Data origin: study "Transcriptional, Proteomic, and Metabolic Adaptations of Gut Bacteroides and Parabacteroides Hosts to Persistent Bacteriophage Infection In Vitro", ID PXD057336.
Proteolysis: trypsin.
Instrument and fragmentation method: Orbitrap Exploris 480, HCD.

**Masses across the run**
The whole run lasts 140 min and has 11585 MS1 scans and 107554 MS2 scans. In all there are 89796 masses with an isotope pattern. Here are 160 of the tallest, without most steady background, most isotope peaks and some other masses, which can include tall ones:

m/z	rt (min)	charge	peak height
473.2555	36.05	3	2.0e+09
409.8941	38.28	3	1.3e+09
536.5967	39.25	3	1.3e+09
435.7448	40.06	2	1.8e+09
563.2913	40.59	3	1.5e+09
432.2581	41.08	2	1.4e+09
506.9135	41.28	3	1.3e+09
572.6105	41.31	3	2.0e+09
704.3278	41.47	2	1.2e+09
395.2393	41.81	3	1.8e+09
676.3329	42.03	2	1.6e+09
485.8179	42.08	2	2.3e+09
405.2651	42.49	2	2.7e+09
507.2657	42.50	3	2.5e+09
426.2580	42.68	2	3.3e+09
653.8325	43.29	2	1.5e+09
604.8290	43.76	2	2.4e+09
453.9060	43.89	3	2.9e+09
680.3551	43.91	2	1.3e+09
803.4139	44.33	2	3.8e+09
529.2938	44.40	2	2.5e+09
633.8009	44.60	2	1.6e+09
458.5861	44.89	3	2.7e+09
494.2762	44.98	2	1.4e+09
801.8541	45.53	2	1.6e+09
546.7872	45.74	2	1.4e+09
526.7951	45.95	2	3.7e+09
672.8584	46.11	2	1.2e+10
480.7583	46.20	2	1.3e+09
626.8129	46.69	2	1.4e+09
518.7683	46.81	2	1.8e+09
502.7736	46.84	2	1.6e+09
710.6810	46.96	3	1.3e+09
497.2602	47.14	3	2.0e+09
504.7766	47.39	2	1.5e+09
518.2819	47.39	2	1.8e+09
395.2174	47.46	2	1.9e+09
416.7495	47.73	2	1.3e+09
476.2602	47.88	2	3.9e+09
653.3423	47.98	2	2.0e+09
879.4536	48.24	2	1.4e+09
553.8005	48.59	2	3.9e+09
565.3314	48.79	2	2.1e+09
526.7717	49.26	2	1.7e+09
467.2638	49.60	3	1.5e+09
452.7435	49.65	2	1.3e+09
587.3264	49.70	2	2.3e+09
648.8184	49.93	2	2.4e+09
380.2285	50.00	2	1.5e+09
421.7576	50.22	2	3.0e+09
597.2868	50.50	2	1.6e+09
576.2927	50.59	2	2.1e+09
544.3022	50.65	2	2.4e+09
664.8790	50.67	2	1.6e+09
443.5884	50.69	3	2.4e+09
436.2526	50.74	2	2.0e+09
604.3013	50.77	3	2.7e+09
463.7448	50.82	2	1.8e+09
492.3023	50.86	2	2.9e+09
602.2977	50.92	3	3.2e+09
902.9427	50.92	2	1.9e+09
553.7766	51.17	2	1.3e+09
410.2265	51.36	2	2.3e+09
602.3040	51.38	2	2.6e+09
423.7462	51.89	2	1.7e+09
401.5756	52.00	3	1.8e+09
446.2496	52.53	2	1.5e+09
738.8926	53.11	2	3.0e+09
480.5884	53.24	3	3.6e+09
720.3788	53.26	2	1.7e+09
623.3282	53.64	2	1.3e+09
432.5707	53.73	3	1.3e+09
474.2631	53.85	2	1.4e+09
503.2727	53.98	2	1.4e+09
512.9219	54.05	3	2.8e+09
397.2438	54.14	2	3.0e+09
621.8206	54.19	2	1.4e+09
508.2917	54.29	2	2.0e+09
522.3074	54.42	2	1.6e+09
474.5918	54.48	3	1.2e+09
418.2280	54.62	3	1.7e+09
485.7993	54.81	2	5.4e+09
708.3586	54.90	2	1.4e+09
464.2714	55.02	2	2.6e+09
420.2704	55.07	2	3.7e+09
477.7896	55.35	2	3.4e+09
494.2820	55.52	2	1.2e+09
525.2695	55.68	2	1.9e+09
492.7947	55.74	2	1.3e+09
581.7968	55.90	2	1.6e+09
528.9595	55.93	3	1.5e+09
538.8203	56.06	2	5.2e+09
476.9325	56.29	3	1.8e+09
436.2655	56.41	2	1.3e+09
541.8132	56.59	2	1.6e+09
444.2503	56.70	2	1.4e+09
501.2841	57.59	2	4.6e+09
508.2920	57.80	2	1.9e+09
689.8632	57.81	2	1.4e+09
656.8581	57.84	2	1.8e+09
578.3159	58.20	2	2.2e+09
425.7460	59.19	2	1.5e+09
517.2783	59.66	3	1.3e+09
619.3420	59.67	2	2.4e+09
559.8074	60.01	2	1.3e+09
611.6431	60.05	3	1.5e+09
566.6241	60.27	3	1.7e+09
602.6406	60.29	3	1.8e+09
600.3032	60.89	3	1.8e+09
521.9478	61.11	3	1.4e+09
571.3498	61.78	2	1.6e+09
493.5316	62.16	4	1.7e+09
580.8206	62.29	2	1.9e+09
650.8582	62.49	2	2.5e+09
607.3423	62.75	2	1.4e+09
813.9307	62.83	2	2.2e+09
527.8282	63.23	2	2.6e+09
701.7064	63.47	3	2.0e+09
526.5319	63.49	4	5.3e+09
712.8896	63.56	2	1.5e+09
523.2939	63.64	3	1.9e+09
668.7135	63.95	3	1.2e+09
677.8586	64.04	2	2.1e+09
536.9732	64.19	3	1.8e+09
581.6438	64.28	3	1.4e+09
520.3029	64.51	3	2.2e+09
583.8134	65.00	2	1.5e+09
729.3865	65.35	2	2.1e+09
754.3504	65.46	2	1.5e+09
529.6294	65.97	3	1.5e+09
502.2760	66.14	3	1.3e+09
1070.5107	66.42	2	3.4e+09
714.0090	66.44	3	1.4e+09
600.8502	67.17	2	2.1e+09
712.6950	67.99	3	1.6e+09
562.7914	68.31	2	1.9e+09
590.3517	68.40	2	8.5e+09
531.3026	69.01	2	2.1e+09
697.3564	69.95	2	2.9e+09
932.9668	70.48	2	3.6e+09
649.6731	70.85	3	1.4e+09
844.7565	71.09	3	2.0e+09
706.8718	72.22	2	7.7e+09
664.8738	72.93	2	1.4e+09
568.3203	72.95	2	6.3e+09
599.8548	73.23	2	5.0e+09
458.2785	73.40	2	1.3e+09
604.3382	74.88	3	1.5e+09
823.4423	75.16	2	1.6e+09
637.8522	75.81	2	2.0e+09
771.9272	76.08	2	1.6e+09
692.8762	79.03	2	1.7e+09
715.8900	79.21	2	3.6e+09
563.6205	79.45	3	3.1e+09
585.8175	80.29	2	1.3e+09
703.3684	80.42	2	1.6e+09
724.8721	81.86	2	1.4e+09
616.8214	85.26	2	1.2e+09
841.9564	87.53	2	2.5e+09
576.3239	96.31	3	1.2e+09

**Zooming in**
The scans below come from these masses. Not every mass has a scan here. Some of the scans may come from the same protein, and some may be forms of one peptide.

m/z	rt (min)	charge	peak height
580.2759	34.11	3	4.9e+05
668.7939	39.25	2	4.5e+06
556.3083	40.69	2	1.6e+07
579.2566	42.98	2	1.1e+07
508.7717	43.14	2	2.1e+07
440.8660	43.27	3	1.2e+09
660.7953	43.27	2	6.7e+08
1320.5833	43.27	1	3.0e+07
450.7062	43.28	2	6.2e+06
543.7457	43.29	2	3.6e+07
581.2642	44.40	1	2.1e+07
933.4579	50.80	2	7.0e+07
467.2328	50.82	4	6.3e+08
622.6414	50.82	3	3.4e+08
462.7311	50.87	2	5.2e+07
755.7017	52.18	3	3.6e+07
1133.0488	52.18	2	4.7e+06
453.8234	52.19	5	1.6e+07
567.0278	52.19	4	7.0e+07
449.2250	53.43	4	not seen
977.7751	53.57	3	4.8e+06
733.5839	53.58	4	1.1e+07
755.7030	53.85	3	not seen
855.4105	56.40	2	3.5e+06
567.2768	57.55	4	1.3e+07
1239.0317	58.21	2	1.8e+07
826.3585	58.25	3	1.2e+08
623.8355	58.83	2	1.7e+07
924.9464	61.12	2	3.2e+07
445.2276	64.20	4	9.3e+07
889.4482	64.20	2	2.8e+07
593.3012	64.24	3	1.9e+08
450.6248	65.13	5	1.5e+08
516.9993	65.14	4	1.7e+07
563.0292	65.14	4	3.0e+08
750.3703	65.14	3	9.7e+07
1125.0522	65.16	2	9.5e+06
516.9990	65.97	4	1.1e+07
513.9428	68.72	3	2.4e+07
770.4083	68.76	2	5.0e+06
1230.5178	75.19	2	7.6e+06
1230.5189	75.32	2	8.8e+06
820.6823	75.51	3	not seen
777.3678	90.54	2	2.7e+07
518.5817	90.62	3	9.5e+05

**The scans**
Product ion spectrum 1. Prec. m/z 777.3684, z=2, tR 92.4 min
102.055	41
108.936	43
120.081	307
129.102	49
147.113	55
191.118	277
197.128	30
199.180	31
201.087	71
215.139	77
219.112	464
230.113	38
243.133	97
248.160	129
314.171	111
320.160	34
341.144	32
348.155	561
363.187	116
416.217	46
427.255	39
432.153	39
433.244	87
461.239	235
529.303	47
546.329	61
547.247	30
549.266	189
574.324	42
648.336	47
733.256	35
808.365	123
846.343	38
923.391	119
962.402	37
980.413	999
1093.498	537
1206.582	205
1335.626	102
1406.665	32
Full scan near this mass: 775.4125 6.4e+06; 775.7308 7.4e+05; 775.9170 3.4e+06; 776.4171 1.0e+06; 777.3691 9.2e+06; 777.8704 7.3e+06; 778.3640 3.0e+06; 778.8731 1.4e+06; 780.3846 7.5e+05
Peptide call: FAELLGDC[+57.0215]VWDTK [99%]
Fragment assignments: 102.055 immonium E; 120.081 immonium F; 129.102 y1-H2O; 147.113 y1; 191.118 a2; 201.087 AE internal; 215.139 EL-CO internal; 219.112 b2; 243.133 EL internal; 248.160 y2; 314.171 AEL internal; 320.160 a3; 348.155 b3; 363.187 y3; 427.255 AELL internal; 432.153 GDC[+57.0215]V internal; 433.244 a4; 461.239 b4; 546.329 a5; 547.247 y9 2+; 549.266 y4; 574.324 b5; 648.336 y5; 808.365 y6; 923.391 y7; 962.402 y8-H2O; 980.413 y8; 1093.498 y9; 1206.582 y10; 1335.626 y11; 1406.665 y12

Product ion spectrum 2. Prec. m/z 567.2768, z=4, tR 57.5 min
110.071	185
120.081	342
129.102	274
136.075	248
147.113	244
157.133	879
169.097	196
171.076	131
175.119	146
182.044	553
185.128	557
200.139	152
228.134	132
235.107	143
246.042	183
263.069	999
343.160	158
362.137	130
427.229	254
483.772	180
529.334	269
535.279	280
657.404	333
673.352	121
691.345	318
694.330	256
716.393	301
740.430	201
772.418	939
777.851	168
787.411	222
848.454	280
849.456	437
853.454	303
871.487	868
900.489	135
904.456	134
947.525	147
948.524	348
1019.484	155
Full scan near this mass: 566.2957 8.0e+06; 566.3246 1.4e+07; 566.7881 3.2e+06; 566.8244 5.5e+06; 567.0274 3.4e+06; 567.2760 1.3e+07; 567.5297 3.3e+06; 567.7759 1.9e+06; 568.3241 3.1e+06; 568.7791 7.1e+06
Peptide call: unassigned

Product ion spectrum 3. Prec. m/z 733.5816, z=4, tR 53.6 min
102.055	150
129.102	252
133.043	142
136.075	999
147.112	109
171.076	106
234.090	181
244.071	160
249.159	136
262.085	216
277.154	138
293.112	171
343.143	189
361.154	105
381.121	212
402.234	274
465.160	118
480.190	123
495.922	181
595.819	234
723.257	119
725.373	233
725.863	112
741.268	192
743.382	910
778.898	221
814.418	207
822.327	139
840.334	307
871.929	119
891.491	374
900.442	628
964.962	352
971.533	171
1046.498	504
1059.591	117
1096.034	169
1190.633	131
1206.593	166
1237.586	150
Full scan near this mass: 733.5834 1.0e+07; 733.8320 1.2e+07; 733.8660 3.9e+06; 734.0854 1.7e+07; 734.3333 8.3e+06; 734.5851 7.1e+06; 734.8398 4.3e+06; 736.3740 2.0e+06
Peptide call: C[+57.0215]TVC[+57.0215]GYVYEGDAAPEKC[+57.0215]PLC[+57.0215]KAPASK [99%]
Fragment assignments: 102.055 immonium E; 129.102 y1-H2O; 133.043 a1; 136.075 immonium Y; 147.112 y1; 234.090 a2; 262.085 b2; 293.112 YE internal; 343.143 b3-H2O; 361.154 b3; 381.121 C[+57.0215]GY internal; 402.234 y4; 465.160 YEGD internal; 480.190 VC[+57.0215]GY internal; 495.922 y13 3+; 723.257 b6-H2O; 741.268 b6; 743.382 y13 2+; 778.898 y14 2+; 814.418 y15 2+; 822.327 b7-H2O; 840.334 b7; 871.929 y16 2+; 900.442 y17 2+; 964.962 y18 2+; 971.533 y9; 1046.498 y19 2+; 1096.034 y20 2+

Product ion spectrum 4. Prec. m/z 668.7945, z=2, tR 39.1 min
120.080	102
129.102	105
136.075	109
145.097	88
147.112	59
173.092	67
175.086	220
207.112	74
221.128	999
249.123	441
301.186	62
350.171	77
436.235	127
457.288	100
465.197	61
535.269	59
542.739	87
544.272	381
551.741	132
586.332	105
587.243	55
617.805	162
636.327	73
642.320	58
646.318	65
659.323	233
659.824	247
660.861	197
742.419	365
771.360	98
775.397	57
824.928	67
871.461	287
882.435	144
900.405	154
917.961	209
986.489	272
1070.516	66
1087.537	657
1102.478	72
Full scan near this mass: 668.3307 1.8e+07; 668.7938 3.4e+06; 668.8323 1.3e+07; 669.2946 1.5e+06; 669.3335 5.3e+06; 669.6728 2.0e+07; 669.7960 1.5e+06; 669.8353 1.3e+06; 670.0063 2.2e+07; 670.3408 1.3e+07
Peptide call: YAW[+15.9949]EEAEHASK [40%]
Fragment assignments: 129.102 y1-H2O; 136.075 immonium Y; 147.112 y1; 207.112 a2; 542.739 y9-H2O 2+; 551.741 y9 2+; 642.320 y6; 771.360 y7; 900.405 y8; 1102.478 y9

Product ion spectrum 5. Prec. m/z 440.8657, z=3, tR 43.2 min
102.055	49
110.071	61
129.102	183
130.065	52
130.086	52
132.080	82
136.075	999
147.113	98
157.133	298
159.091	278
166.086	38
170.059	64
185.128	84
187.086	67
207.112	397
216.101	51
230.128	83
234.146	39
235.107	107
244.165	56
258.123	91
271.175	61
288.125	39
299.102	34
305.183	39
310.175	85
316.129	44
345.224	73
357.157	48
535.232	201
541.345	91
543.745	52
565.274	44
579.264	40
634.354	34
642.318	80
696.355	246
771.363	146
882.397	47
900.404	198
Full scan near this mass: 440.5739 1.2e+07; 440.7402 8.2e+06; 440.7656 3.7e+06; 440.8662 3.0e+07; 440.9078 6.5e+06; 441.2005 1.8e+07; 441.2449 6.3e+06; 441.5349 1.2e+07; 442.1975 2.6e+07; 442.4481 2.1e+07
Peptide call: YAWEEAEHASK [99%]
Fragment assignments: 102.055 immonium E; 110.071 immonium H; 129.102 y1-H2O; 130.086 y1-NH3; 136.075 immonium Y; 147.113 y1; 159.091 immonium W; 207.112 a2; 230.128 AW-CO internal; 234.146 y2; 235.107 b2; 258.123 AW internal; 305.183 y3; 316.129 WE internal; 543.745 y9 2+; 579.264 y10 2+; 642.318 y6; 771.363 y7; 882.397 y8-H2O; 900.404 y8

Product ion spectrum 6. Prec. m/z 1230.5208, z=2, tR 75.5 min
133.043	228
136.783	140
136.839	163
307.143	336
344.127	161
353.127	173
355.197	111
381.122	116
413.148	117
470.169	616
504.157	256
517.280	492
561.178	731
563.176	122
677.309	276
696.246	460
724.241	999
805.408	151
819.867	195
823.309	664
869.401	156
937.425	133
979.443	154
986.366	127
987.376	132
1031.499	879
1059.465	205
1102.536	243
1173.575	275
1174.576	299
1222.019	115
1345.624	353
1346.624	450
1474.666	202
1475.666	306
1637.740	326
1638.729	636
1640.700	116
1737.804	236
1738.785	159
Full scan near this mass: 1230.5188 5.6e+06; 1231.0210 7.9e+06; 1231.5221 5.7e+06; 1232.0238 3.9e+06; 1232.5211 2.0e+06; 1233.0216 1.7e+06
Peptide call: C[+39.9949]TVC[+57.0215]GYVYEGDAAPEKC[+57.0215]PLC[+57.0215]K [70%]
Fragment assignments: 133.043 immonium C(cam); 307.143 y2; 344.127 b3; 355.197 PEK internal; 381.122 C[+57.0215]GY internal; 504.157 b4; 517.280 y4; 561.178 b5; 677.309 y5; 696.246 a6; 724.241 b6; 805.408 y6; 823.309 b7; 986.366 b8; 987.376 b8 isotope; 1031.499 y8; 1102.536 y9; 1173.575 y10; 1174.576 y10 isotope; 1345.624 y12; 1346.624 y12 isotope; 1474.666 y13; 1475.666 y13 isotope; 1637.740 y14

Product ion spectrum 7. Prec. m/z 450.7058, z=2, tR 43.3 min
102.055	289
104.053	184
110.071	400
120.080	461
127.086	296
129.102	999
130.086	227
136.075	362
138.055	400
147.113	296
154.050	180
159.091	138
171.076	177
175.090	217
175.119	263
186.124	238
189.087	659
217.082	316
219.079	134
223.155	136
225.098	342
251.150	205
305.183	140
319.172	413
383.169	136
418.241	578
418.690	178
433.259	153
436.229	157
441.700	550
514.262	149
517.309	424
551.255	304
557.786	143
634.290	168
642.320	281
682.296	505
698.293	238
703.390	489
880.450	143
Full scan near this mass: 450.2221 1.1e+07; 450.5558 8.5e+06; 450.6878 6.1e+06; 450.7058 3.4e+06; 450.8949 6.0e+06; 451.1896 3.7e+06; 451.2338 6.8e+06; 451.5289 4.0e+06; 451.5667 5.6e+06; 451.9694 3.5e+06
Peptide call: EEAEHASK [40%]
Fragment assignments: 102.055 a1; 110.071 immonium H; 129.102 y1-H2O; 130.086 y1-NH3; 147.113 y1; 305.183 y3; 441.700 parent-H2O 2+; 642.320 y6

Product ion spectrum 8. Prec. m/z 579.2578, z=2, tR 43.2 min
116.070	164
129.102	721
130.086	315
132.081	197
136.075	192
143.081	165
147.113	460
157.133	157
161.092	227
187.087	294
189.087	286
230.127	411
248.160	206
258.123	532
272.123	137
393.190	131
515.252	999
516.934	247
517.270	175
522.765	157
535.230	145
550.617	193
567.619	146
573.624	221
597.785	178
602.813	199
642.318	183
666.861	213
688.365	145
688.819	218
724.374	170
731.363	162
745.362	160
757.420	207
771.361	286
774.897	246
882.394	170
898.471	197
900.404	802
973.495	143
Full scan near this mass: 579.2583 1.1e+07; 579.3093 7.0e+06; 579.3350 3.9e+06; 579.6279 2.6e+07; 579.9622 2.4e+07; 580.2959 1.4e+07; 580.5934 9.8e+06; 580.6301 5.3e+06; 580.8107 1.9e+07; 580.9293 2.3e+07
Relative to scan 5, the neutral mass is about 163.07 Da lighter. Shared peaks include scan 5's y1, y6, y7 and y8.
Peptide call: AWEEAEHASK [70%]
Fragment assignments: 129.102 y1-H2O; 130.086 y1-NH3; 147.113 y1; 230.127 a2; 258.123 b2; 535.230 y9-NH3 2+; 642.318 y6; 771.361 y7; 882.394 y8-H2O; 900.404 y8

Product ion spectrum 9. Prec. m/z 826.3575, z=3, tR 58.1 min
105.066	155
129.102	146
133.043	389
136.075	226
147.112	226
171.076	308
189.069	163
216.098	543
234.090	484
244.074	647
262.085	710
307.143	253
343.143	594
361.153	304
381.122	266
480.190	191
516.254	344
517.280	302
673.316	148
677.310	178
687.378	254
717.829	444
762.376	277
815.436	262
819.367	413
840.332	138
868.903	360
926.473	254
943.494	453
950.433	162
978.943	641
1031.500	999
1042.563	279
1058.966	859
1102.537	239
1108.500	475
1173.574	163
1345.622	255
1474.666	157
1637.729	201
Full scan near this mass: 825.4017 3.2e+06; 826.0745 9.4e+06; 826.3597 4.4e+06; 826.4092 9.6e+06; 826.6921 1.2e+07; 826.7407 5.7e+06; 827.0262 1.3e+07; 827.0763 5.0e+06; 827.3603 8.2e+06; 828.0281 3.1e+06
Against scan 3, this peptide measures about 454.25 Da lighter. Recurring here: that scan's b2, b3, b7 and y1. Moved by the same mass, divided by the ion's charge: scan 3's y9 to 517.280 (y4 here), y13 2+ to 516.254 (y8 2+ here), y17 2+ to 673.316 (y12 2+ here), y19 2+ to 819.367 (y14 2+ here), y20 2+ to 868.903 (y15 2+ here).
Peptide call: C[+57.0215]TVC[+57.0215]GYVYEGDAAPEKC[+57.0215]PLC[+57.0215]K [99%]
Fragment assignments: 129.102 y1-H2O; 133.043 a1; 136.075 immonium Y; 147.112 y1; 234.090 a2; 244.074 b2-H2O; 262.085 b2; 307.143 y2; 343.143 b3-H2O; 361.153 b3; 381.122 C[+57.0215]GY internal; 480.190 VC[+57.0215]GY internal; 516.254 y8 2+; 517.280 y4; 673.316 y12 2+; 677.310 y5; 819.367 y14 2+; 840.332 b7; 868.903 y15 2+; 950.433 y16 2+; 978.943 y17 2+; 1031.500 y8; 1058.966 y18 2+; 1102.537 y9; 1108.500 y19 2+; 1173.574 y10; 1345.622 y12; 1474.666 y13; 1637.729 y14
Probably co-isolated: SQLSDKDM[+15.9949]QLSNAVQQANNLQK, charge 3, m/z 826.07; its peaks: 216.098 b2; 687.378 y6; 815.436 y7; 943.494 y8; 1042.563 y9

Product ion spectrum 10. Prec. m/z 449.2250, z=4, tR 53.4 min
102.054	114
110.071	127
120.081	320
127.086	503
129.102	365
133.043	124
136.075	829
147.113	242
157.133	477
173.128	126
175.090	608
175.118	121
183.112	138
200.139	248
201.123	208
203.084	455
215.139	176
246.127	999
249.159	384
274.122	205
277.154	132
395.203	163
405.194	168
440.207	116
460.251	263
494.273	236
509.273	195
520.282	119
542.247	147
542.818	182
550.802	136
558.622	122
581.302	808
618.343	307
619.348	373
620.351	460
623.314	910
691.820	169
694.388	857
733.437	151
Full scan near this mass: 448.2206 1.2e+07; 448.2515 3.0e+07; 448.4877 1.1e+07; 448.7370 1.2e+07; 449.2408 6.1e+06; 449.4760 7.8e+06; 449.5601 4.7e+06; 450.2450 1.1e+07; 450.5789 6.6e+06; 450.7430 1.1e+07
Peptide call: ALNLDAIHDTVHEM[+15.9949]AK [60%]
Fragment assignments: 102.054 immonium E; 110.071 immonium H; 129.102 y1-H2O; 147.113 y1; 157.133 a2; 200.139 y2-H2O; 201.123 y2-NH3; 509.273 b5-H2O; 542.247 y9 2+; 581.302 b6-NH3; 691.820 y12 2+; 694.388 b7-NH3

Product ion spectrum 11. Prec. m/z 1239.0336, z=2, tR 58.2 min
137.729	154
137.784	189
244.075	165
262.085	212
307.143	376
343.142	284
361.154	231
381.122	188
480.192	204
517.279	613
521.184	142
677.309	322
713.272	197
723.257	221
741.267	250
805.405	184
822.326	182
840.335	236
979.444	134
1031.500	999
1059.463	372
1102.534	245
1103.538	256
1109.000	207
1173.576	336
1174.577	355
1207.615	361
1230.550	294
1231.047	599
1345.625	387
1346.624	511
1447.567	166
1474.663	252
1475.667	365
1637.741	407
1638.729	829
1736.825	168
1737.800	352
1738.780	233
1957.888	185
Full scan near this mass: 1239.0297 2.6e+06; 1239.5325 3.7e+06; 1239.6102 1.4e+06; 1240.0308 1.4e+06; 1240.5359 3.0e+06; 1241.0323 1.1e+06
The same neutral mass as scan 9, in a different charge state and at about the same time. The peaks in common include that scan's y4, y5, y8, y9, y10, y12, y13 and y14.
Peptide call: C[+57.0215]TVC[+57.0215]GYVYEGDAAPEKC[+57.0215]PLC[+57.0215]K [99%]
Fragment assignments: 244.075 b2-H2O; 262.085 b2; 307.143 y2; 343.142 b3-H2O; 361.154 b3; 381.122 C[+57.0215]GY internal; 480.192 VC[+57.0215]GY internal; 517.279 y4; 521.184 b4; 677.309 y5; 713.272 a6; 723.257 b6-H2O; 741.267 b6; 805.405 y6; 822.326 b7-H2O; 840.335 b7; 1031.500 y8; 1102.534 y9; 1103.538 y9 isotope; 1173.576 y10; 1174.577 y10 isotope; 1345.625 y12; 1346.624 y12 isotope; 1474.663 y13; 1475.667 y13 isotope; 1637.741 y14

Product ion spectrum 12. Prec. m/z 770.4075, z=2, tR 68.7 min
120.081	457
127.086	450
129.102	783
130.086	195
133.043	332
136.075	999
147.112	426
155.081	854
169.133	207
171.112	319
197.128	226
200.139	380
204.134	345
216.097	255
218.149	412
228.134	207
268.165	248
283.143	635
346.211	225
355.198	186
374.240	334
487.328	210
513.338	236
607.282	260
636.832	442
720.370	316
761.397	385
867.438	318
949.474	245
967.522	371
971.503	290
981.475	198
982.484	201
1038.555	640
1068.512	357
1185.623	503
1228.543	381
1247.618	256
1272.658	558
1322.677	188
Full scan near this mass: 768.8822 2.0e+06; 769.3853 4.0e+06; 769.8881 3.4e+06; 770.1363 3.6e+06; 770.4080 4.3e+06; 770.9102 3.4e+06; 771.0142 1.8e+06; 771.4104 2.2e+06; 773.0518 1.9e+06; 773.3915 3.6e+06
Peptide call: GPLSFADEHVIGVAK [99%]
Fragment assignments: 120.081 immonium F; 127.086 a2; 129.102 y1-H2O; 130.086 y1-NH3; 147.112 y1; 155.081 b2; 171.112 IG internal; 200.139 y2-H2O; 218.149 y2; 228.134 GVA internal; 268.165 b3; 355.198 b4; 374.240 y4; 487.328 y5; 636.832 y12 2+; 967.522 y9; 1038.555 y10; 1185.623 y11; 1272.658 y12; 1322.677 b13

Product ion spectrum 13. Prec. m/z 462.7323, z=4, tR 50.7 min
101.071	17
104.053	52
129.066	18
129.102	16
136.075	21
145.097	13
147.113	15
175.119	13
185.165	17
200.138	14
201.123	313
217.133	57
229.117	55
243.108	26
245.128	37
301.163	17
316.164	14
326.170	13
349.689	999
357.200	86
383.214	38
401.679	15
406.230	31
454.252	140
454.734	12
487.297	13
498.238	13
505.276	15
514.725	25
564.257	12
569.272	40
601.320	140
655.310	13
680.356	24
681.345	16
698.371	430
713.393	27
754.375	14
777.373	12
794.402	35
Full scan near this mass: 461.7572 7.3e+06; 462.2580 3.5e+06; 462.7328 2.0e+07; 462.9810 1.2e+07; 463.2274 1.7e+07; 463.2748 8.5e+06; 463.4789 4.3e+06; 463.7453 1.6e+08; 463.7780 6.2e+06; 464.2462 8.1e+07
Peptide call: no reliable match

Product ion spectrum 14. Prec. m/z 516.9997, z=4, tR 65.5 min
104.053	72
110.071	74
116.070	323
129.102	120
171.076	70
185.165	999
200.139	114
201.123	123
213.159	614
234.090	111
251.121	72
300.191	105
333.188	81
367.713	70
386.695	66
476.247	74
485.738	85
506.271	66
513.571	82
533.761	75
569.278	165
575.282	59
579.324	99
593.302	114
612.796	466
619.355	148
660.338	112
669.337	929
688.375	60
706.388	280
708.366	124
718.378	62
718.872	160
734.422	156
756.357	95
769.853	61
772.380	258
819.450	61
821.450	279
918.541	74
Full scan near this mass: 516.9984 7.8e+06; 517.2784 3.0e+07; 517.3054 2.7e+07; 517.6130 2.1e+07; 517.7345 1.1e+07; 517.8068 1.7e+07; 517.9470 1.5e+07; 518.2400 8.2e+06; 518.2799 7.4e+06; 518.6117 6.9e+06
Peptide call: no reliable match

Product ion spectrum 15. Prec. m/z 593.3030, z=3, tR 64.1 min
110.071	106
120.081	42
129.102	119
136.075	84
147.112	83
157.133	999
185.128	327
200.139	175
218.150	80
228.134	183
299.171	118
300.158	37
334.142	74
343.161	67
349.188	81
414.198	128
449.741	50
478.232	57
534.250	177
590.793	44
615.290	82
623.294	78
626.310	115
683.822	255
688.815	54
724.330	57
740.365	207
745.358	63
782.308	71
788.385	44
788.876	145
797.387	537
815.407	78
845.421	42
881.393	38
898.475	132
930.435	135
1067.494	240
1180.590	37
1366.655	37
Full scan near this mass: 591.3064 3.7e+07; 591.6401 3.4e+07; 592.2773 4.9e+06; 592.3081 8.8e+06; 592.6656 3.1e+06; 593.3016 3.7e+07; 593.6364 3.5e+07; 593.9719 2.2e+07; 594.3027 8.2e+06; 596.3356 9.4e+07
Peptide call: ALNLDAIHDTVHEMAK [99%]
Fragment assignments: 110.071 immonium H; 129.102 y1-H2O; 147.112 y1; 157.133 a2; 185.128 b2; 200.139 y2-H2O; 218.150 y2; 228.134 LN internal; 299.171 b3; 300.158 LDA internal; 343.161 NLD internal; 349.188 y3; 414.198 NLDA internal; 478.232 y4; 534.250 y9 2+; 590.793 y10 2+; 615.290 y5; 626.310 y11 2+; 683.822 y12 2+; 740.365 y13 2+; 788.385 y14-H2O 2+; 788.876 y14-NH3 2+; 797.387 y14 2+; 815.407 y7; 845.421 y15-NH3 2+; 930.435 y8; 1067.494 y9

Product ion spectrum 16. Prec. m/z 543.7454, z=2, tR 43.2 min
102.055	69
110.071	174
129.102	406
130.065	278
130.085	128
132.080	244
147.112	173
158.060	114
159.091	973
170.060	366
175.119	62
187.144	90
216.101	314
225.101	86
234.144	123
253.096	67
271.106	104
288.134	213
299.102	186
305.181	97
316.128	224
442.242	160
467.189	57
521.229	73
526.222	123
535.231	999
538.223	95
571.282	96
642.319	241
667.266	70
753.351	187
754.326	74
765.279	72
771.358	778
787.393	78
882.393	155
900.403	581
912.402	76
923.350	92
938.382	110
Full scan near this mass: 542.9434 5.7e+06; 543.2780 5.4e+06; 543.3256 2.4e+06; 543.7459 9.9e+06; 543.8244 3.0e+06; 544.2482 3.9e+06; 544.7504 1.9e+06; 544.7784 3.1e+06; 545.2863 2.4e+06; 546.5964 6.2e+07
Compared with scan 5, this peptide measures about 234.10 Da lighter. The two peak together, so the shorter may have broken off the longer in the ion source. Recurring here: that scan's y1, y2, y3, y6, y7 and y8.
Peptide call: WEEAEHASK [99%]
Fragment assignments: 102.055 immonium E; 110.071 immonium H; 129.102 y1-H2O; 130.085 y1-NH3; 147.112 y1; 159.091 immonium W; 234.144 y2; 288.134 a2; 305.181 y3; 316.128 b2; 442.242 y4; 467.189 EAEH internal; 535.231 parent-NH3 2+; 571.282 y5; 642.319 y6; 753.351 y7-H2O; 771.358 y7; 882.393 y8-H2O; 900.403 y8

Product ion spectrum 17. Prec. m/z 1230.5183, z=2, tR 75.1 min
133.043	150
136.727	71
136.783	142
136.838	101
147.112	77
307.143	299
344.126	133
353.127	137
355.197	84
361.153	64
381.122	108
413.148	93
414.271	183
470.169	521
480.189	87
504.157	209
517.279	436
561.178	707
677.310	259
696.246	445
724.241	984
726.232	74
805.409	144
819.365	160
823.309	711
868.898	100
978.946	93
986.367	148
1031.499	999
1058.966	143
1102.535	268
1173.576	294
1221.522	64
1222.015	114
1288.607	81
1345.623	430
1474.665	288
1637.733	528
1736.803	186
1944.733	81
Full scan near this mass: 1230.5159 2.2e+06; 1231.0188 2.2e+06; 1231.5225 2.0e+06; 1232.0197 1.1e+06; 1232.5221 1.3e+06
Against scan 9, this peptide measures about 17.03 Da lighter. The peaks in common include scan 9's y10, y12, y13, y14, y14 2+, y15 2+, y17 2+ and y18 2+. Moved by the same mass: that scan's b3 to 344.126, b7 to 823.309.
Peptide call: C[+39.9949]TVC[+57.0215]GYVYEGDAAPEKC[+57.0215]PLC[+57.0215]K [70%]
Fragment assignments: 133.043 immonium C(cam); 147.112 y1; 307.143 y2; 344.126 b3; 355.197 PEK internal; 361.153 TVC[+57.0215] internal; 381.122 C[+57.0215]GY internal; 480.189 VC[+57.0215]GY internal; 504.157 b4; 517.279 y4; 561.178 b5; 677.310 y5; 696.246 a6; 724.241 b6; 805.409 y6; 819.365 y14 2+; 823.309 b7; 868.898 y15 2+; 978.946 y17 2+; 986.367 b8; 1031.499 y8; 1058.966 y18 2+; 1102.535 y9; 1173.576 y10; 1221.522 parent-H2O 2+; 1222.015 parent-NH3 2+; 1288.607 y11; 1345.623 y12; 1474.665 y13; 1637.733 y14; 1736.803 y15

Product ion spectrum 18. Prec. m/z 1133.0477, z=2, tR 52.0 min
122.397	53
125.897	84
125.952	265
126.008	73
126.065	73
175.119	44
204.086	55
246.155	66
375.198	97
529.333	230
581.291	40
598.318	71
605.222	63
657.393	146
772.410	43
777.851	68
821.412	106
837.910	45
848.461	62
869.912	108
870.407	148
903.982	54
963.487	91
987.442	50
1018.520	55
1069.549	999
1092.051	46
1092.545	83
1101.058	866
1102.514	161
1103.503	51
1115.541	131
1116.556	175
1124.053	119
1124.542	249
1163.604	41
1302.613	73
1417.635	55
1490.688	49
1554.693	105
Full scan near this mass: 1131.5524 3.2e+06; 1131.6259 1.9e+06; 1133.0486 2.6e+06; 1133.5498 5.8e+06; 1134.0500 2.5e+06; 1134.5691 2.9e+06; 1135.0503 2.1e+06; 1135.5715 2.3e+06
Against scan 15, this peptide measures about 487.19 Da heavier. Moved by the same mass, divided by the ion's charge: that scan's y7 to 1302.613 (y11 here), y8 to 1417.635 (y12 here), y9 to 1554.693 (y13 here), y9 2+ to 777.851 (y13 2+ here), y11 2+ to 869.912 (y15 2+ here).
Peptide call: ALNLDAIHDTVHEM[+15.9949]AKDEAR [90%]
Fragment assignments: 175.119 y1; 246.155 y2; 375.198 y3; 581.291 b6-NH3; 598.318 b6; 777.851 y13 2+; 837.910 y15-CH4SO 2+; 848.461 b8; 869.912 y15 2+; 870.407 y15 2+ isotope; 963.487 b9; 1124.542 parent-NH3 2+; 1163.604 b11; 1302.613 y11; 1417.635 y12; 1490.688 y13-CH4SO; 1554.693 y13

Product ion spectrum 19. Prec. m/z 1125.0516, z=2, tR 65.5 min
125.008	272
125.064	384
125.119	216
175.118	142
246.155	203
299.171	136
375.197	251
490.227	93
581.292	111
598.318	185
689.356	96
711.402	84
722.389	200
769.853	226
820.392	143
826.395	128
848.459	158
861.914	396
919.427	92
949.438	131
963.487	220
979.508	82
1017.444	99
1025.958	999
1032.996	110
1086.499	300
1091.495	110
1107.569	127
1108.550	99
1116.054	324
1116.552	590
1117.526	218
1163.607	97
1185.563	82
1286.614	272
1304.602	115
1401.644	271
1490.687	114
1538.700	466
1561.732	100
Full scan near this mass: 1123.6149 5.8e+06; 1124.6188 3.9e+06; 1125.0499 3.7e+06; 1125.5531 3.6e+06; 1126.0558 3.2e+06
Relative to scan 18, this peptide measures about 15.99 Da lighter. The peaks in common include that scan's b6, b8, b9, b11, y1, y2 and y3. Moved by the same mass, divided by the ion's charge: scan 18's y11 to 1286.614, y12 to 1401.644, y13 to 1538.700, y13 2+ to 769.853, y15 2+ to 861.914.
Peptide call: ALNLDAIHDTVHEMAKDEAR [99%]
Fragment assignments: 175.118 y1; 246.155 y2; 299.171 b3; 375.197 y3; 490.227 y4; 581.292 b6-NH3; 598.318 b6; 689.356 y6; 711.402 b7; 769.853 y13 2+; 820.392 y7; 826.395 y14 2+; 848.459 b8; 861.914 y15 2+; 919.427 y16 2+; 949.438 y8; 963.487 b9; 1032.996 y18 2+; 1086.499 y9; 1116.054 parent-H2O 2+; 1116.552 parent-H2O 2+ isotope; 1163.607 b11; 1185.563 y10; 1286.614 y11; 1401.644 y12; 1538.700 y13

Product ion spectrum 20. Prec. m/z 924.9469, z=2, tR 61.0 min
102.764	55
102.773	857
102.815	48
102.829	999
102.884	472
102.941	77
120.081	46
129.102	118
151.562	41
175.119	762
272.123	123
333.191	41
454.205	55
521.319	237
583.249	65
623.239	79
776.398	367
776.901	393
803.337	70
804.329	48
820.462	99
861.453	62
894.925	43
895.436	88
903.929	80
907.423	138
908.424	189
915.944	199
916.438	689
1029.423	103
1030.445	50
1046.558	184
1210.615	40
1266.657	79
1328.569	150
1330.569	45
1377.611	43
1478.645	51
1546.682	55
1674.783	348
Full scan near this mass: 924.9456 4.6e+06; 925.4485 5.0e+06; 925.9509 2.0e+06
Peptide call: [-17.0265]-QADREGYPEVAEAFKR [99%]
Fragment assignments: 120.081 immonium F; 175.119 y1; 272.123 AEA internal; 454.205 b4; 521.319 y4; 583.249 b5; 623.239 b6-NH3; 776.398 y13 2+; 776.901 y13 2+ isotope; 803.337 b7; 820.462 y7; 915.944 parent-H2O 2+; 916.438 parent-NH3 2+; 1029.423 b9; 1046.558 y9; 1266.657 y11; 1328.569 b12; 1546.682 b14; 1674.783 b15

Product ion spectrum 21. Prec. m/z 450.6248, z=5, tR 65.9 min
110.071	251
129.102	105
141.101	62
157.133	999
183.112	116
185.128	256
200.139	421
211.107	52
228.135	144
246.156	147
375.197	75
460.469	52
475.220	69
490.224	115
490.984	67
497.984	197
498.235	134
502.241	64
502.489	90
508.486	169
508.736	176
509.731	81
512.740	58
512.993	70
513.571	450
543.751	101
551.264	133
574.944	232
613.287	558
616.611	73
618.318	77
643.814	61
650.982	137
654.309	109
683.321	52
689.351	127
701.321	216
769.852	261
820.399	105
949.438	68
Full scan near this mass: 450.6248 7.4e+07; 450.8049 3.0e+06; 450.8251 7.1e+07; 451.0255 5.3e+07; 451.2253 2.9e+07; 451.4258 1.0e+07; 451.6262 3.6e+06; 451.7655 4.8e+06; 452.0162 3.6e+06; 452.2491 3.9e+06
The same neutral mass as scan 19, in a different charge state and at about the same time. The peaks in common include that scan's y2, y3, y4, y6, y7, y8 and y13 2+.
Peptide call: ALNLDAIHDTVHEMAKDEAR [99%]
Fragment assignments: 110.071 immonium H; 157.133 a2; 185.128 b2; 200.139 AK internal; 228.135 LN internal; 246.156 y2; 375.197 y3; 475.220 y8 2+; 490.224 y4; 513.571 y13 3+; 543.751 y9 2+; 551.264 y14 3+; 574.944 y15 3+; 613.287 y16 3+; 618.318 y5; 643.814 y11 2+; 650.982 y17 3+; 689.351 y6; 701.321 y12 2+; 769.852 y13 2+; 820.399 y7; 949.438 y8

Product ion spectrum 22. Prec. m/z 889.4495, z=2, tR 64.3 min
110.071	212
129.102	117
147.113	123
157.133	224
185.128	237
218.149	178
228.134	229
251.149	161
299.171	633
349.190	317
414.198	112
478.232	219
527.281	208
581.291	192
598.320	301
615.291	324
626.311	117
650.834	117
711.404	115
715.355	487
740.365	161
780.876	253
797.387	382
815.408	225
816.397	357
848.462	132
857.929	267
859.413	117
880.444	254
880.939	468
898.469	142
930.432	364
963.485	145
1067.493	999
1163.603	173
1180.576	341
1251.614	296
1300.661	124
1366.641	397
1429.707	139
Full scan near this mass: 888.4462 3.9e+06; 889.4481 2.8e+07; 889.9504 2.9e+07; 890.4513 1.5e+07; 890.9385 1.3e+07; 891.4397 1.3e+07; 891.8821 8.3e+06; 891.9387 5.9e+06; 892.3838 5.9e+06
The same neutral mass as scan 15, in a different charge state and at about the same time. Shared peaks include that scan's y4, y5, y7, y8, y9, y11 2+, y13 2+ and y14 2+.
Peptide call: ALNLDAIHDTVHEMAK [99%]
Fragment assignments: 110.071 immonium H; 129.102 y1-H2O; 147.113 y1; 157.133 a2; 185.128 b2; 218.149 y2; 228.134 LN internal; 251.149 IH internal; 299.171 b3; 349.190 y3; 414.198 NLDA internal; 478.232 y4; 527.281 b5; 581.291 b6-NH3; 598.320 b6; 615.291 y5; 626.311 y11 2+; 650.834 b12 2+; 711.404 b7; 715.355 b13 2+; 740.365 y13 2+; 780.876 b14 2+; 797.387 y14 2+; 815.408 y7; 816.397 b15 2+; 848.462 b8; 880.444 parent-H2O 2+; 880.939 parent-NH3 2+; 930.432 y8; 963.485 b9; 1067.493 y9; 1163.603 b11; 1180.576 y10; 1251.614 y11; 1300.661 b12; 1366.641 y12; 1429.707 b13

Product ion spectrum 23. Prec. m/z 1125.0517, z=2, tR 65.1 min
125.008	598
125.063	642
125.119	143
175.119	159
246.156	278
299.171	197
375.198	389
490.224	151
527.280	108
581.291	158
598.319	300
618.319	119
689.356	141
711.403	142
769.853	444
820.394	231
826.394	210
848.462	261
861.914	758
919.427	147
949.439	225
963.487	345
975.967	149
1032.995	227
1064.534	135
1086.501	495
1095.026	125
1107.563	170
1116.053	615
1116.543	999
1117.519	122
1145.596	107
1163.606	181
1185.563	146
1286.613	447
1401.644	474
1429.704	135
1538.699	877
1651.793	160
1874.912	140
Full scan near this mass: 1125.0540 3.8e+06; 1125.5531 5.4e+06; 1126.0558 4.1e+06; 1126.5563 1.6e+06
The same precursor as scan 19 and at about the same time. Recurring here: scan 19's y11, y12, y13, y13 2+, y14 2+, y15 2+, y16 2+ and y18 2+.
Peptide call: ALNLDAIHDTVHEMAKDEAR [99%]
Fragment assignments: 175.119 y1; 246.156 y2; 299.171 b3; 375.198 y3; 490.224 y4; 527.280 b5; 581.291 b6-NH3; 598.319 b6; 618.319 y5; 689.356 y6; 711.403 b7; 769.853 y13 2+; 820.394 y7; 826.394 y14 2+; 848.462 b8; 861.914 y15 2+; 919.427 y16 2+; 949.439 y8; 963.487 b9; 975.967 y17 2+; 1032.995 y18 2+; 1064.534 b10; 1086.501 y9; 1116.053 parent-H2O 2+; 1116.543 parent-NH3 2+; 1145.596 b11-H2O; 1163.606 b11; 1185.563 y10; 1286.613 y11; 1401.644 y12; 1429.704 b13; 1538.699 y13; 1651.793 y14; 1874.912 b17

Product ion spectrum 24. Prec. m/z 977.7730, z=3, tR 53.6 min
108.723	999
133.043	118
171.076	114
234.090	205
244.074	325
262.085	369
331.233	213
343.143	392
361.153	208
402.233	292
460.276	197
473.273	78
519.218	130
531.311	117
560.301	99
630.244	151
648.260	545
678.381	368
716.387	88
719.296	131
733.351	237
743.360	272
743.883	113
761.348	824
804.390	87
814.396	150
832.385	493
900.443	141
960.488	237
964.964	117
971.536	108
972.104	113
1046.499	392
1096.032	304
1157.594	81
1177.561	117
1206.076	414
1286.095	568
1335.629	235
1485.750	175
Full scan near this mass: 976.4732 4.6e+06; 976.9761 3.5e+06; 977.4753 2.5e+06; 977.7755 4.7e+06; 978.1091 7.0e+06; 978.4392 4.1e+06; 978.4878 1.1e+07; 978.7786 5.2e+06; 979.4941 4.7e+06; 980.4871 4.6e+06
The same neutral mass as scan 3, in a different charge state and at about the same time. Recurring here: that scan's b2, b3, y4, y9, y17 2+, y18 2+, y19 2+ and y20 2+.
Peptide call: C[+57.0215]TVC[+57.0215]GYVYEGDAAPEKC[+57.0215]PLC[+57.0215]KAPASK [90%]
Fragment assignments: 133.043 a1; 234.090 a2; 244.074 b2-H2O; 262.085 b2; 343.143 b3-H2O; 361.153 b3; 402.233 y4; 473.273 y5; 900.443 y17 2+; 964.964 y18 2+; 971.536 y9; 972.104 parent-NH3 3+; 1046.499 y19 2+; 1096.032 y20 2+; 1177.561 y21 2+; 1206.076 y22 2+; 1286.095 y23 2+; 1335.629 y24 2+; 1485.750 y13

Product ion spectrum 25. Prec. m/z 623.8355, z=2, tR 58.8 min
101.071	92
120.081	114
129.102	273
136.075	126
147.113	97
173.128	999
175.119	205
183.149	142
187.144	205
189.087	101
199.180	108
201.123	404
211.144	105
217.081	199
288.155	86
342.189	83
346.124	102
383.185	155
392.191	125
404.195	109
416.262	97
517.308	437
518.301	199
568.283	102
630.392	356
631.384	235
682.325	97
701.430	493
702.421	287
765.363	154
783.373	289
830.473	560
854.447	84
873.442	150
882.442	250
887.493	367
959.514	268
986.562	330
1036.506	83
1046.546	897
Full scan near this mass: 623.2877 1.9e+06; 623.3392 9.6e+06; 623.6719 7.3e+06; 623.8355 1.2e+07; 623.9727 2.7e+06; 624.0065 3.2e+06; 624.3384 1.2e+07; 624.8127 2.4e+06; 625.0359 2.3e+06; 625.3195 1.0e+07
Peptide call: SLSEEAITLQR [99%]
Fragment assignments: 101.071 immonium Q; 173.128 a2; 175.119 y1; 189.087 SE-CO internal; 201.123 b2; 217.081 SE internal; 288.155 b3; 346.124 SEE internal; 416.262 y3; 517.308 y4; 630.392 y5; 701.430 y6; 830.473 y7; 959.514 y8; 1046.546 y9

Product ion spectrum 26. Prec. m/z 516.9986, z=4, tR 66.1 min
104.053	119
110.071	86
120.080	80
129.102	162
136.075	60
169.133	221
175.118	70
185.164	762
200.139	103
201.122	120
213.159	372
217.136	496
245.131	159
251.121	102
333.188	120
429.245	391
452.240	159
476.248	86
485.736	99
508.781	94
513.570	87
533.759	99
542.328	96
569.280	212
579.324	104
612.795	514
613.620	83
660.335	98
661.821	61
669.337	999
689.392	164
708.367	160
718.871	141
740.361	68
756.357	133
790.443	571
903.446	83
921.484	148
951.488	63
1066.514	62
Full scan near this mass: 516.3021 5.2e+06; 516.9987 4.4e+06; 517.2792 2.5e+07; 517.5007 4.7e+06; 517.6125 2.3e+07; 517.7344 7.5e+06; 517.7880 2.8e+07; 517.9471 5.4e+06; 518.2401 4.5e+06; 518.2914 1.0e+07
Peptide call: no confident match

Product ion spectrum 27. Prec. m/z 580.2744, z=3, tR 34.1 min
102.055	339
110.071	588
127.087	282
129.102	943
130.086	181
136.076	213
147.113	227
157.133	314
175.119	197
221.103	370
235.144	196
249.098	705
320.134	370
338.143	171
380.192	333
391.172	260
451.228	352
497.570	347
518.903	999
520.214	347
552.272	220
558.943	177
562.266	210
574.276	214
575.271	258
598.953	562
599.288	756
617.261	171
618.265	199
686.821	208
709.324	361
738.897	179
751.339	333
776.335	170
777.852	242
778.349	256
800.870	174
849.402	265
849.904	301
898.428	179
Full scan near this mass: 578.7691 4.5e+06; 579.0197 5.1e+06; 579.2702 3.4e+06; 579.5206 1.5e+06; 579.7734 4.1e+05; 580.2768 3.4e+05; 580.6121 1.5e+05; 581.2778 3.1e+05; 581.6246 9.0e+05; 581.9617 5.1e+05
Peptide call: AIHDTVHEM[+15.9949]AKDEAR [50%]
Fragment assignments: 102.055 immonium E; 110.071 immonium H; 157.133 a2; 175.119 y1; 518.903 y13 3+; 558.943 parent-CH4SO 3+; 574.276 parent-H2O 3+; 709.324 y12 2+; 777.852 y13 2+; 778.349 y13 2+ isotope

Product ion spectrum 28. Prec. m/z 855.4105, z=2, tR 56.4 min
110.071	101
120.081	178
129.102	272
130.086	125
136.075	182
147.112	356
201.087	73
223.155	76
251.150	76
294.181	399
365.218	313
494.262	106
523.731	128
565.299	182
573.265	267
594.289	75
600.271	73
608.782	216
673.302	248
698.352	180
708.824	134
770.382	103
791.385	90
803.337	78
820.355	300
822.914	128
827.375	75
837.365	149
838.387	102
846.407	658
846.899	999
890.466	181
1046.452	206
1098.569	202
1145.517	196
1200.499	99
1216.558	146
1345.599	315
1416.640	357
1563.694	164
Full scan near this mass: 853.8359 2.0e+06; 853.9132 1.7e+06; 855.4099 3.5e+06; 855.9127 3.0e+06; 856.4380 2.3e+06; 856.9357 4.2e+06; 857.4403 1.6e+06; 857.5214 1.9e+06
Peptide call: QADREGYPEVAEAFK [99%]
Fragment assignments: 120.081 immonium F; 129.102 y1-H2O; 130.086 y1-NH3; 136.075 immonium Y; 147.112 y1; 201.087 AE internal; 294.181 y2; 365.218 y3; 494.262 y4; 523.731 b9 2+; 565.299 y5; 573.265 b10 2+; 600.271 b5; 608.782 b11 2+; 673.302 b12 2+; 698.352 y12 2+; 708.824 b13 2+; 791.385 y14 2+; 803.337 b7-NH3; 820.355 b7; 846.407 parent-H2O 2+; 846.899 parent-NH3 2+; 890.466 y8; 1046.452 b9; 1145.517 b10; 1216.558 b11; 1345.599 b12; 1416.640 b13; 1563.694 b14

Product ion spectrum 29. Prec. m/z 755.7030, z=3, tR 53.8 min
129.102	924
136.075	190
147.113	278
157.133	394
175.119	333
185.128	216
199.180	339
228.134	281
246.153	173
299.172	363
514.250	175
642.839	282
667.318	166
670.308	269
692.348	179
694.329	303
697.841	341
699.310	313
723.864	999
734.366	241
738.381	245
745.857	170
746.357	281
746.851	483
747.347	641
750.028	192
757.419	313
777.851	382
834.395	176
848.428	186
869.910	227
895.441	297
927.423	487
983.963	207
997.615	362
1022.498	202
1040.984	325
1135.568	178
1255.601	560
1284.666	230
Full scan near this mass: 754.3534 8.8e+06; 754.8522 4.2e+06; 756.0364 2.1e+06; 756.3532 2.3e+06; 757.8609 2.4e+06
Same neutral mass as scan 18, in a different charge state, but 2 min later. Recurring here: that scan's y1, y2, y13 2+ and y15 2+.
Peptide call: ALNLDAIHDTVHEM[+15.9949]AKDEAR [90%]
Fragment assignments: 157.133 a2; 175.119 y1; 185.128 b2; 246.153 y2; 299.172 b3; 694.329 y18 3+; 734.366 parent-CH4SO 3+; 750.028 parent-NH3 3+; 777.851 y13 2+; 834.395 y14 2+; 869.910 y15 2+; 927.423 y16 2+; 983.963 y17 2+; 1040.984 y18 2+

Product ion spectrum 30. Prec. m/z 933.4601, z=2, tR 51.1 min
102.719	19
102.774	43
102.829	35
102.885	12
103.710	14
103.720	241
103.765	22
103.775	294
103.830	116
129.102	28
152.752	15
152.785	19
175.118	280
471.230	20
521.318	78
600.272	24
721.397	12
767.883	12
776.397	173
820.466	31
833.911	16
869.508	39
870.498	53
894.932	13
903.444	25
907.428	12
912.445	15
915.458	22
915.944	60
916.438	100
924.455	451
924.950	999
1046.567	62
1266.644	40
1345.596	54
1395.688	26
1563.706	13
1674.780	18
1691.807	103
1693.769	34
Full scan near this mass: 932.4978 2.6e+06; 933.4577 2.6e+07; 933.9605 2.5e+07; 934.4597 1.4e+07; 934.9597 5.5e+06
Against scan 20, the neutral mass is about 17.03 Da heavier. Recurring here: scan 20's y1, y4, y7, y9, y11 and y13 2+. Moved by the same mass: that scan's b4 to 471.230, b5 to 600.272, b12 to 1345.596, b14 to 1563.706, b15 to 1691.807.
Peptide call: QADREGYPEVAEAFKR [99%]
Fragment assignments: 175.118 y1; 471.230 b4; 521.318 y4; 600.272 b5; 721.397 y6; 767.883 y13-NH3 2+; 776.397 y13 2+; 820.466 y7; 833.911 y14 2+; 924.455 parent-H2O 2+; 924.950 parent-NH3 2+; 1046.567 y9; 1266.644 y11; 1345.596 b12; 1395.688 y12; 1563.706 b14; 1674.780 b15-NH3; 1691.807 b15

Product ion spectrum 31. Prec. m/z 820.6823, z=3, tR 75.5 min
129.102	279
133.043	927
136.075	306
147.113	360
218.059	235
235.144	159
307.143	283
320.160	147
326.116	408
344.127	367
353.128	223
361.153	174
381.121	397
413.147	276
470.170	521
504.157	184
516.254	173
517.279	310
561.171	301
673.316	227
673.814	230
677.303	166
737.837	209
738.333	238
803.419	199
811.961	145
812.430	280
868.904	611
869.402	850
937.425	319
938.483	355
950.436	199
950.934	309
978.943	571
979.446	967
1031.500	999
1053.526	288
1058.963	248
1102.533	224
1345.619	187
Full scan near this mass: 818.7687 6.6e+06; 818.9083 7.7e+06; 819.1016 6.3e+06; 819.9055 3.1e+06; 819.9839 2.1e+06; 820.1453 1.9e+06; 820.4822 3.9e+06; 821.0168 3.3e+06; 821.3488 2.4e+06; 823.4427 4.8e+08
Against scan 9, the neutral mass is about 17.03 Da lighter. Shared peaks include that scan's y8 2+, y9, y12, y12 2+, y15 2+, y16 2+, y17 2+ and y18 2+. Shifted by that mass: that scan's b3 to 344.127.
Peptide call: C[+39.9949]TVC[+57.0215]GYVYEGDAAPEKC[+57.0215]PLC[+57.0215]K [70%]
Fragment assignments: 129.102 y1-H2O; 133.043 immonium C(cam); 136.075 immonium Y; 147.113 y1; 218.059 C[+57.0215]G internal; 307.143 y2; 320.160 GYV internal; 326.116 b3-H2O; 344.127 b3; 361.153 TVC[+57.0215] internal; 381.121 C[+57.0215]GY internal; 504.157 b4; 516.254 y8 2+; 517.279 y4; 561.171 b5; 673.316 y12 2+; 673.814 y12 2+ isotope; 677.303 y5; 737.837 y13 2+; 738.333 y13 2+ isotope; 868.904 y15 2+; 869.402 y15 2+ isotope; 950.436 y16 2+; 950.934 y16 2+ isotope; 978.943 y17 2+; 979.446 y17 2+ isotope; 1031.500 y8; 1058.963 y18 2+; 1102.533 y9; 1345.619 y12

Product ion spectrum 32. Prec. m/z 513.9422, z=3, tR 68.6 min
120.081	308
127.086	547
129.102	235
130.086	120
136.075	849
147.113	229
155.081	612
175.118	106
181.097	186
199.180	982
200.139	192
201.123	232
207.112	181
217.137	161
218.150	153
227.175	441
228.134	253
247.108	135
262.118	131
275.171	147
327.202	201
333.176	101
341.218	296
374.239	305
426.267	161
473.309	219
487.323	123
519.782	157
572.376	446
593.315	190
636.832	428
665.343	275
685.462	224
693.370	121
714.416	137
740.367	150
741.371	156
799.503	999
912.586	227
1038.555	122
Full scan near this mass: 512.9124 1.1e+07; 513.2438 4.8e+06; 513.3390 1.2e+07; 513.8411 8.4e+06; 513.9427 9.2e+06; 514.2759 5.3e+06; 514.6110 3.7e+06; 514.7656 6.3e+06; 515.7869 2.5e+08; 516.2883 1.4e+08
Same neutral mass as scan 12, at another charge and at about the same time. Recurring here: scan 12's b2, y1, y2, y4, y5, y10 and y12 2+.
Peptide call: GPLSFADEHVIGVAK [99%]
Fragment assignments: 120.081 immonium F; 127.086 a2; 129.102 y1-H2O; 130.086 y1-NH3; 147.113 y1; 155.081 b2; 200.139 y2-H2O; 201.123 y2-NH3; 218.150 y2; 228.134 GVA internal; 341.218 IGVA internal; 374.239 y4; 487.323 y5; 519.782 y10 2+; 593.315 y11 2+; 636.832 y12 2+; 693.370 y13 2+; 1038.555 y10

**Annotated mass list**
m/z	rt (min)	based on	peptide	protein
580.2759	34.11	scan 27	AIHDTVHEM[+15.9949]AKDEAR (uncertain)	NADH peroxidase (A0A139LS77), if the peptide is right
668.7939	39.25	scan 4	YAW[+15.9949]EEAEHASK (only a guess)	NADH peroxidase (A0A139LS77), if the peptide is right
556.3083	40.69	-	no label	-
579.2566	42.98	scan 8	AWEEAEHASK (uncertain)	NADH peroxidase (A0A139LS77), if the peptide is right
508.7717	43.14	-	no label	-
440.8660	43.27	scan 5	YAWEEAEHASK	NADH peroxidase (A0A139LS77)
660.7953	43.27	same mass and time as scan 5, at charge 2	YAWEEAEHASK	NADH peroxidase (A0A139LS77)
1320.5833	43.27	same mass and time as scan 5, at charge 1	YAWEEAEHASK	NADH peroxidase (A0A139LS77)
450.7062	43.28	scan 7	EEAEHASK (only a guess)	NADH peroxidase (A0A139LS77), if the peptide is right
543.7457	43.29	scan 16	WEEAEHASK	NADH peroxidase (A0A139LS77)
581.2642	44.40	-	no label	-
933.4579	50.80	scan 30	QADREGYPEVAEAFKR	NADH peroxidase (A0A139LS77)
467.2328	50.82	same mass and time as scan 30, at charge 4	QADREGYPEVAEAFKR	NADH peroxidase (A0A139LS77)
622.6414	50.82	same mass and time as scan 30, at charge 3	QADREGYPEVAEAFKR	NADH peroxidase (A0A139LS77)
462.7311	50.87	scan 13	no label	-
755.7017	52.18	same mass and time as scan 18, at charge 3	ALNLDAIHDTVHEM[+15.9949]AKDEAR	NADH peroxidase (A0A139LS77)
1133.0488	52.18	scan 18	ALNLDAIHDTVHEM[+15.9949]AKDEAR	NADH peroxidase (A0A139LS77)
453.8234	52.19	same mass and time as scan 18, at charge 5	ALNLDAIHDTVHEM[+15.9949]AKDEAR	NADH peroxidase (A0A139LS77)
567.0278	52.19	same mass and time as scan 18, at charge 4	ALNLDAIHDTVHEM[+15.9949]AKDEAR	NADH peroxidase (A0A139LS77)
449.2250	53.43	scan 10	ALNLDAIHDTVHEM[+15.9949]AK (uncertain)	NADH peroxidase (A0A139LS77), if the peptide is right
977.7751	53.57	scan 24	C[+57.0215]TVC[+57.0215]GYVYEGDAAPEKC[+57.0215]PLC[+57.0215]KAPASK	NADH peroxidase (A0A139LS77)
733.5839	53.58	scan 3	C[+57.0215]TVC[+57.0215]GYVYEGDAAPEKC[+57.0215]PLC[+57.0215]KAPASK	NADH peroxidase (A0A139LS77)
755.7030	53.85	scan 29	ALNLDAIHDTVHEM[+15.9949]AKDEAR	NADH peroxidase (A0A139LS77)
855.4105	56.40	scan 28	QADREGYPEVAEAFK	NADH peroxidase (A0A139LS77)
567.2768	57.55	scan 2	no label	-
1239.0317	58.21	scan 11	C[+57.0215]TVC[+57.0215]GYVYEGDAAPEKC[+57.0215]PLC[+57.0215]K	NADH peroxidase (A0A139LS77)
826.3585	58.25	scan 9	C[+57.0215]TVC[+57.0215]GYVYEGDAAPEKC[+57.0215]PLC[+57.0215]K	NADH peroxidase (A0A139LS77)
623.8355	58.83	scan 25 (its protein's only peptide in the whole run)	SLSEEAITLQR	Transcriptional regulator (A0AAQ0LPC5) (rests on one peptide)
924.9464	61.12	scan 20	[-17.0265]-QADREGYPEVAEAFKR	NADH peroxidase (A0A139LS77)
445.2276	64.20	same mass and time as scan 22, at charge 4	ALNLDAIHDTVHEMAK	NADH peroxidase (A0A139LS77)
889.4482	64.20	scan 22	ALNLDAIHDTVHEMAK	NADH peroxidase (A0A139LS77)
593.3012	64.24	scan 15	ALNLDAIHDTVHEMAK	NADH peroxidase (A0A139LS77)
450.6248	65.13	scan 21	ALNLDAIHDTVHEMAKDEAR	NADH peroxidase (A0A139LS77)
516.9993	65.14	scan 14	no label	-
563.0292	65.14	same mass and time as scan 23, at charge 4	ALNLDAIHDTVHEMAKDEAR	NADH peroxidase (A0A139LS77)
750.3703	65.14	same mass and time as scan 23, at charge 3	ALNLDAIHDTVHEMAKDEAR	NADH peroxidase (A0A139LS77)
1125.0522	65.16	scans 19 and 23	ALNLDAIHDTVHEMAKDEAR	NADH peroxidase (A0A139LS77)
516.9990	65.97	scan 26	no label	-
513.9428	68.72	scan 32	GPLSFADEHVIGVAK	NADH peroxidase (A0A139LS77)
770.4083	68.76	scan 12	GPLSFADEHVIGVAK	NADH peroxidase (A0A139LS77)
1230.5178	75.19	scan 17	C[+39.9949]TVC[+57.0215]GYVYEGDAAPEKC[+57.0215]PLC[+57.0215]K (uncertain)	NADH peroxidase (A0A139LS77), if the peptide is right
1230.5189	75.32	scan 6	C[+39.9949]TVC[+57.0215]GYVYEGDAAPEKC[+57.0215]PLC[+57.0215]K (uncertain)	NADH peroxidase (A0A139LS77), if the peptide is right
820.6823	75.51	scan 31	C[+39.9949]TVC[+57.0215]GYVYEGDAAPEKC[+57.0215]PLC[+57.0215]K (uncertain)	NADH peroxidase (A0A139LS77), if the peptide is right
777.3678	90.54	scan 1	FAELLGDC[+57.0215]VWDTK	NADH peroxidase (A0A139LS77)
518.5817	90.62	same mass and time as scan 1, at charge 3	FAELLGDC[+57.0215]VWDTK	NADH peroxidase (A0A139LS77)

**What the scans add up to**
- Scans 1, 3, 5, 9, 11, 12, 15, 16, 18, 19, 20, 21, 22, 23, 24, 28, 29, 30 and 32: 10 peptides of NADH peroxidase (DW712_01635, A0A139LS77, Bacteroides intestinalis). These scans cover residues 6-31, 42-56, 86-125 and 151-170 of its 185 residues. Scans 4, 6, 7, 8, 10, 17, 27 and 31 may belong here too.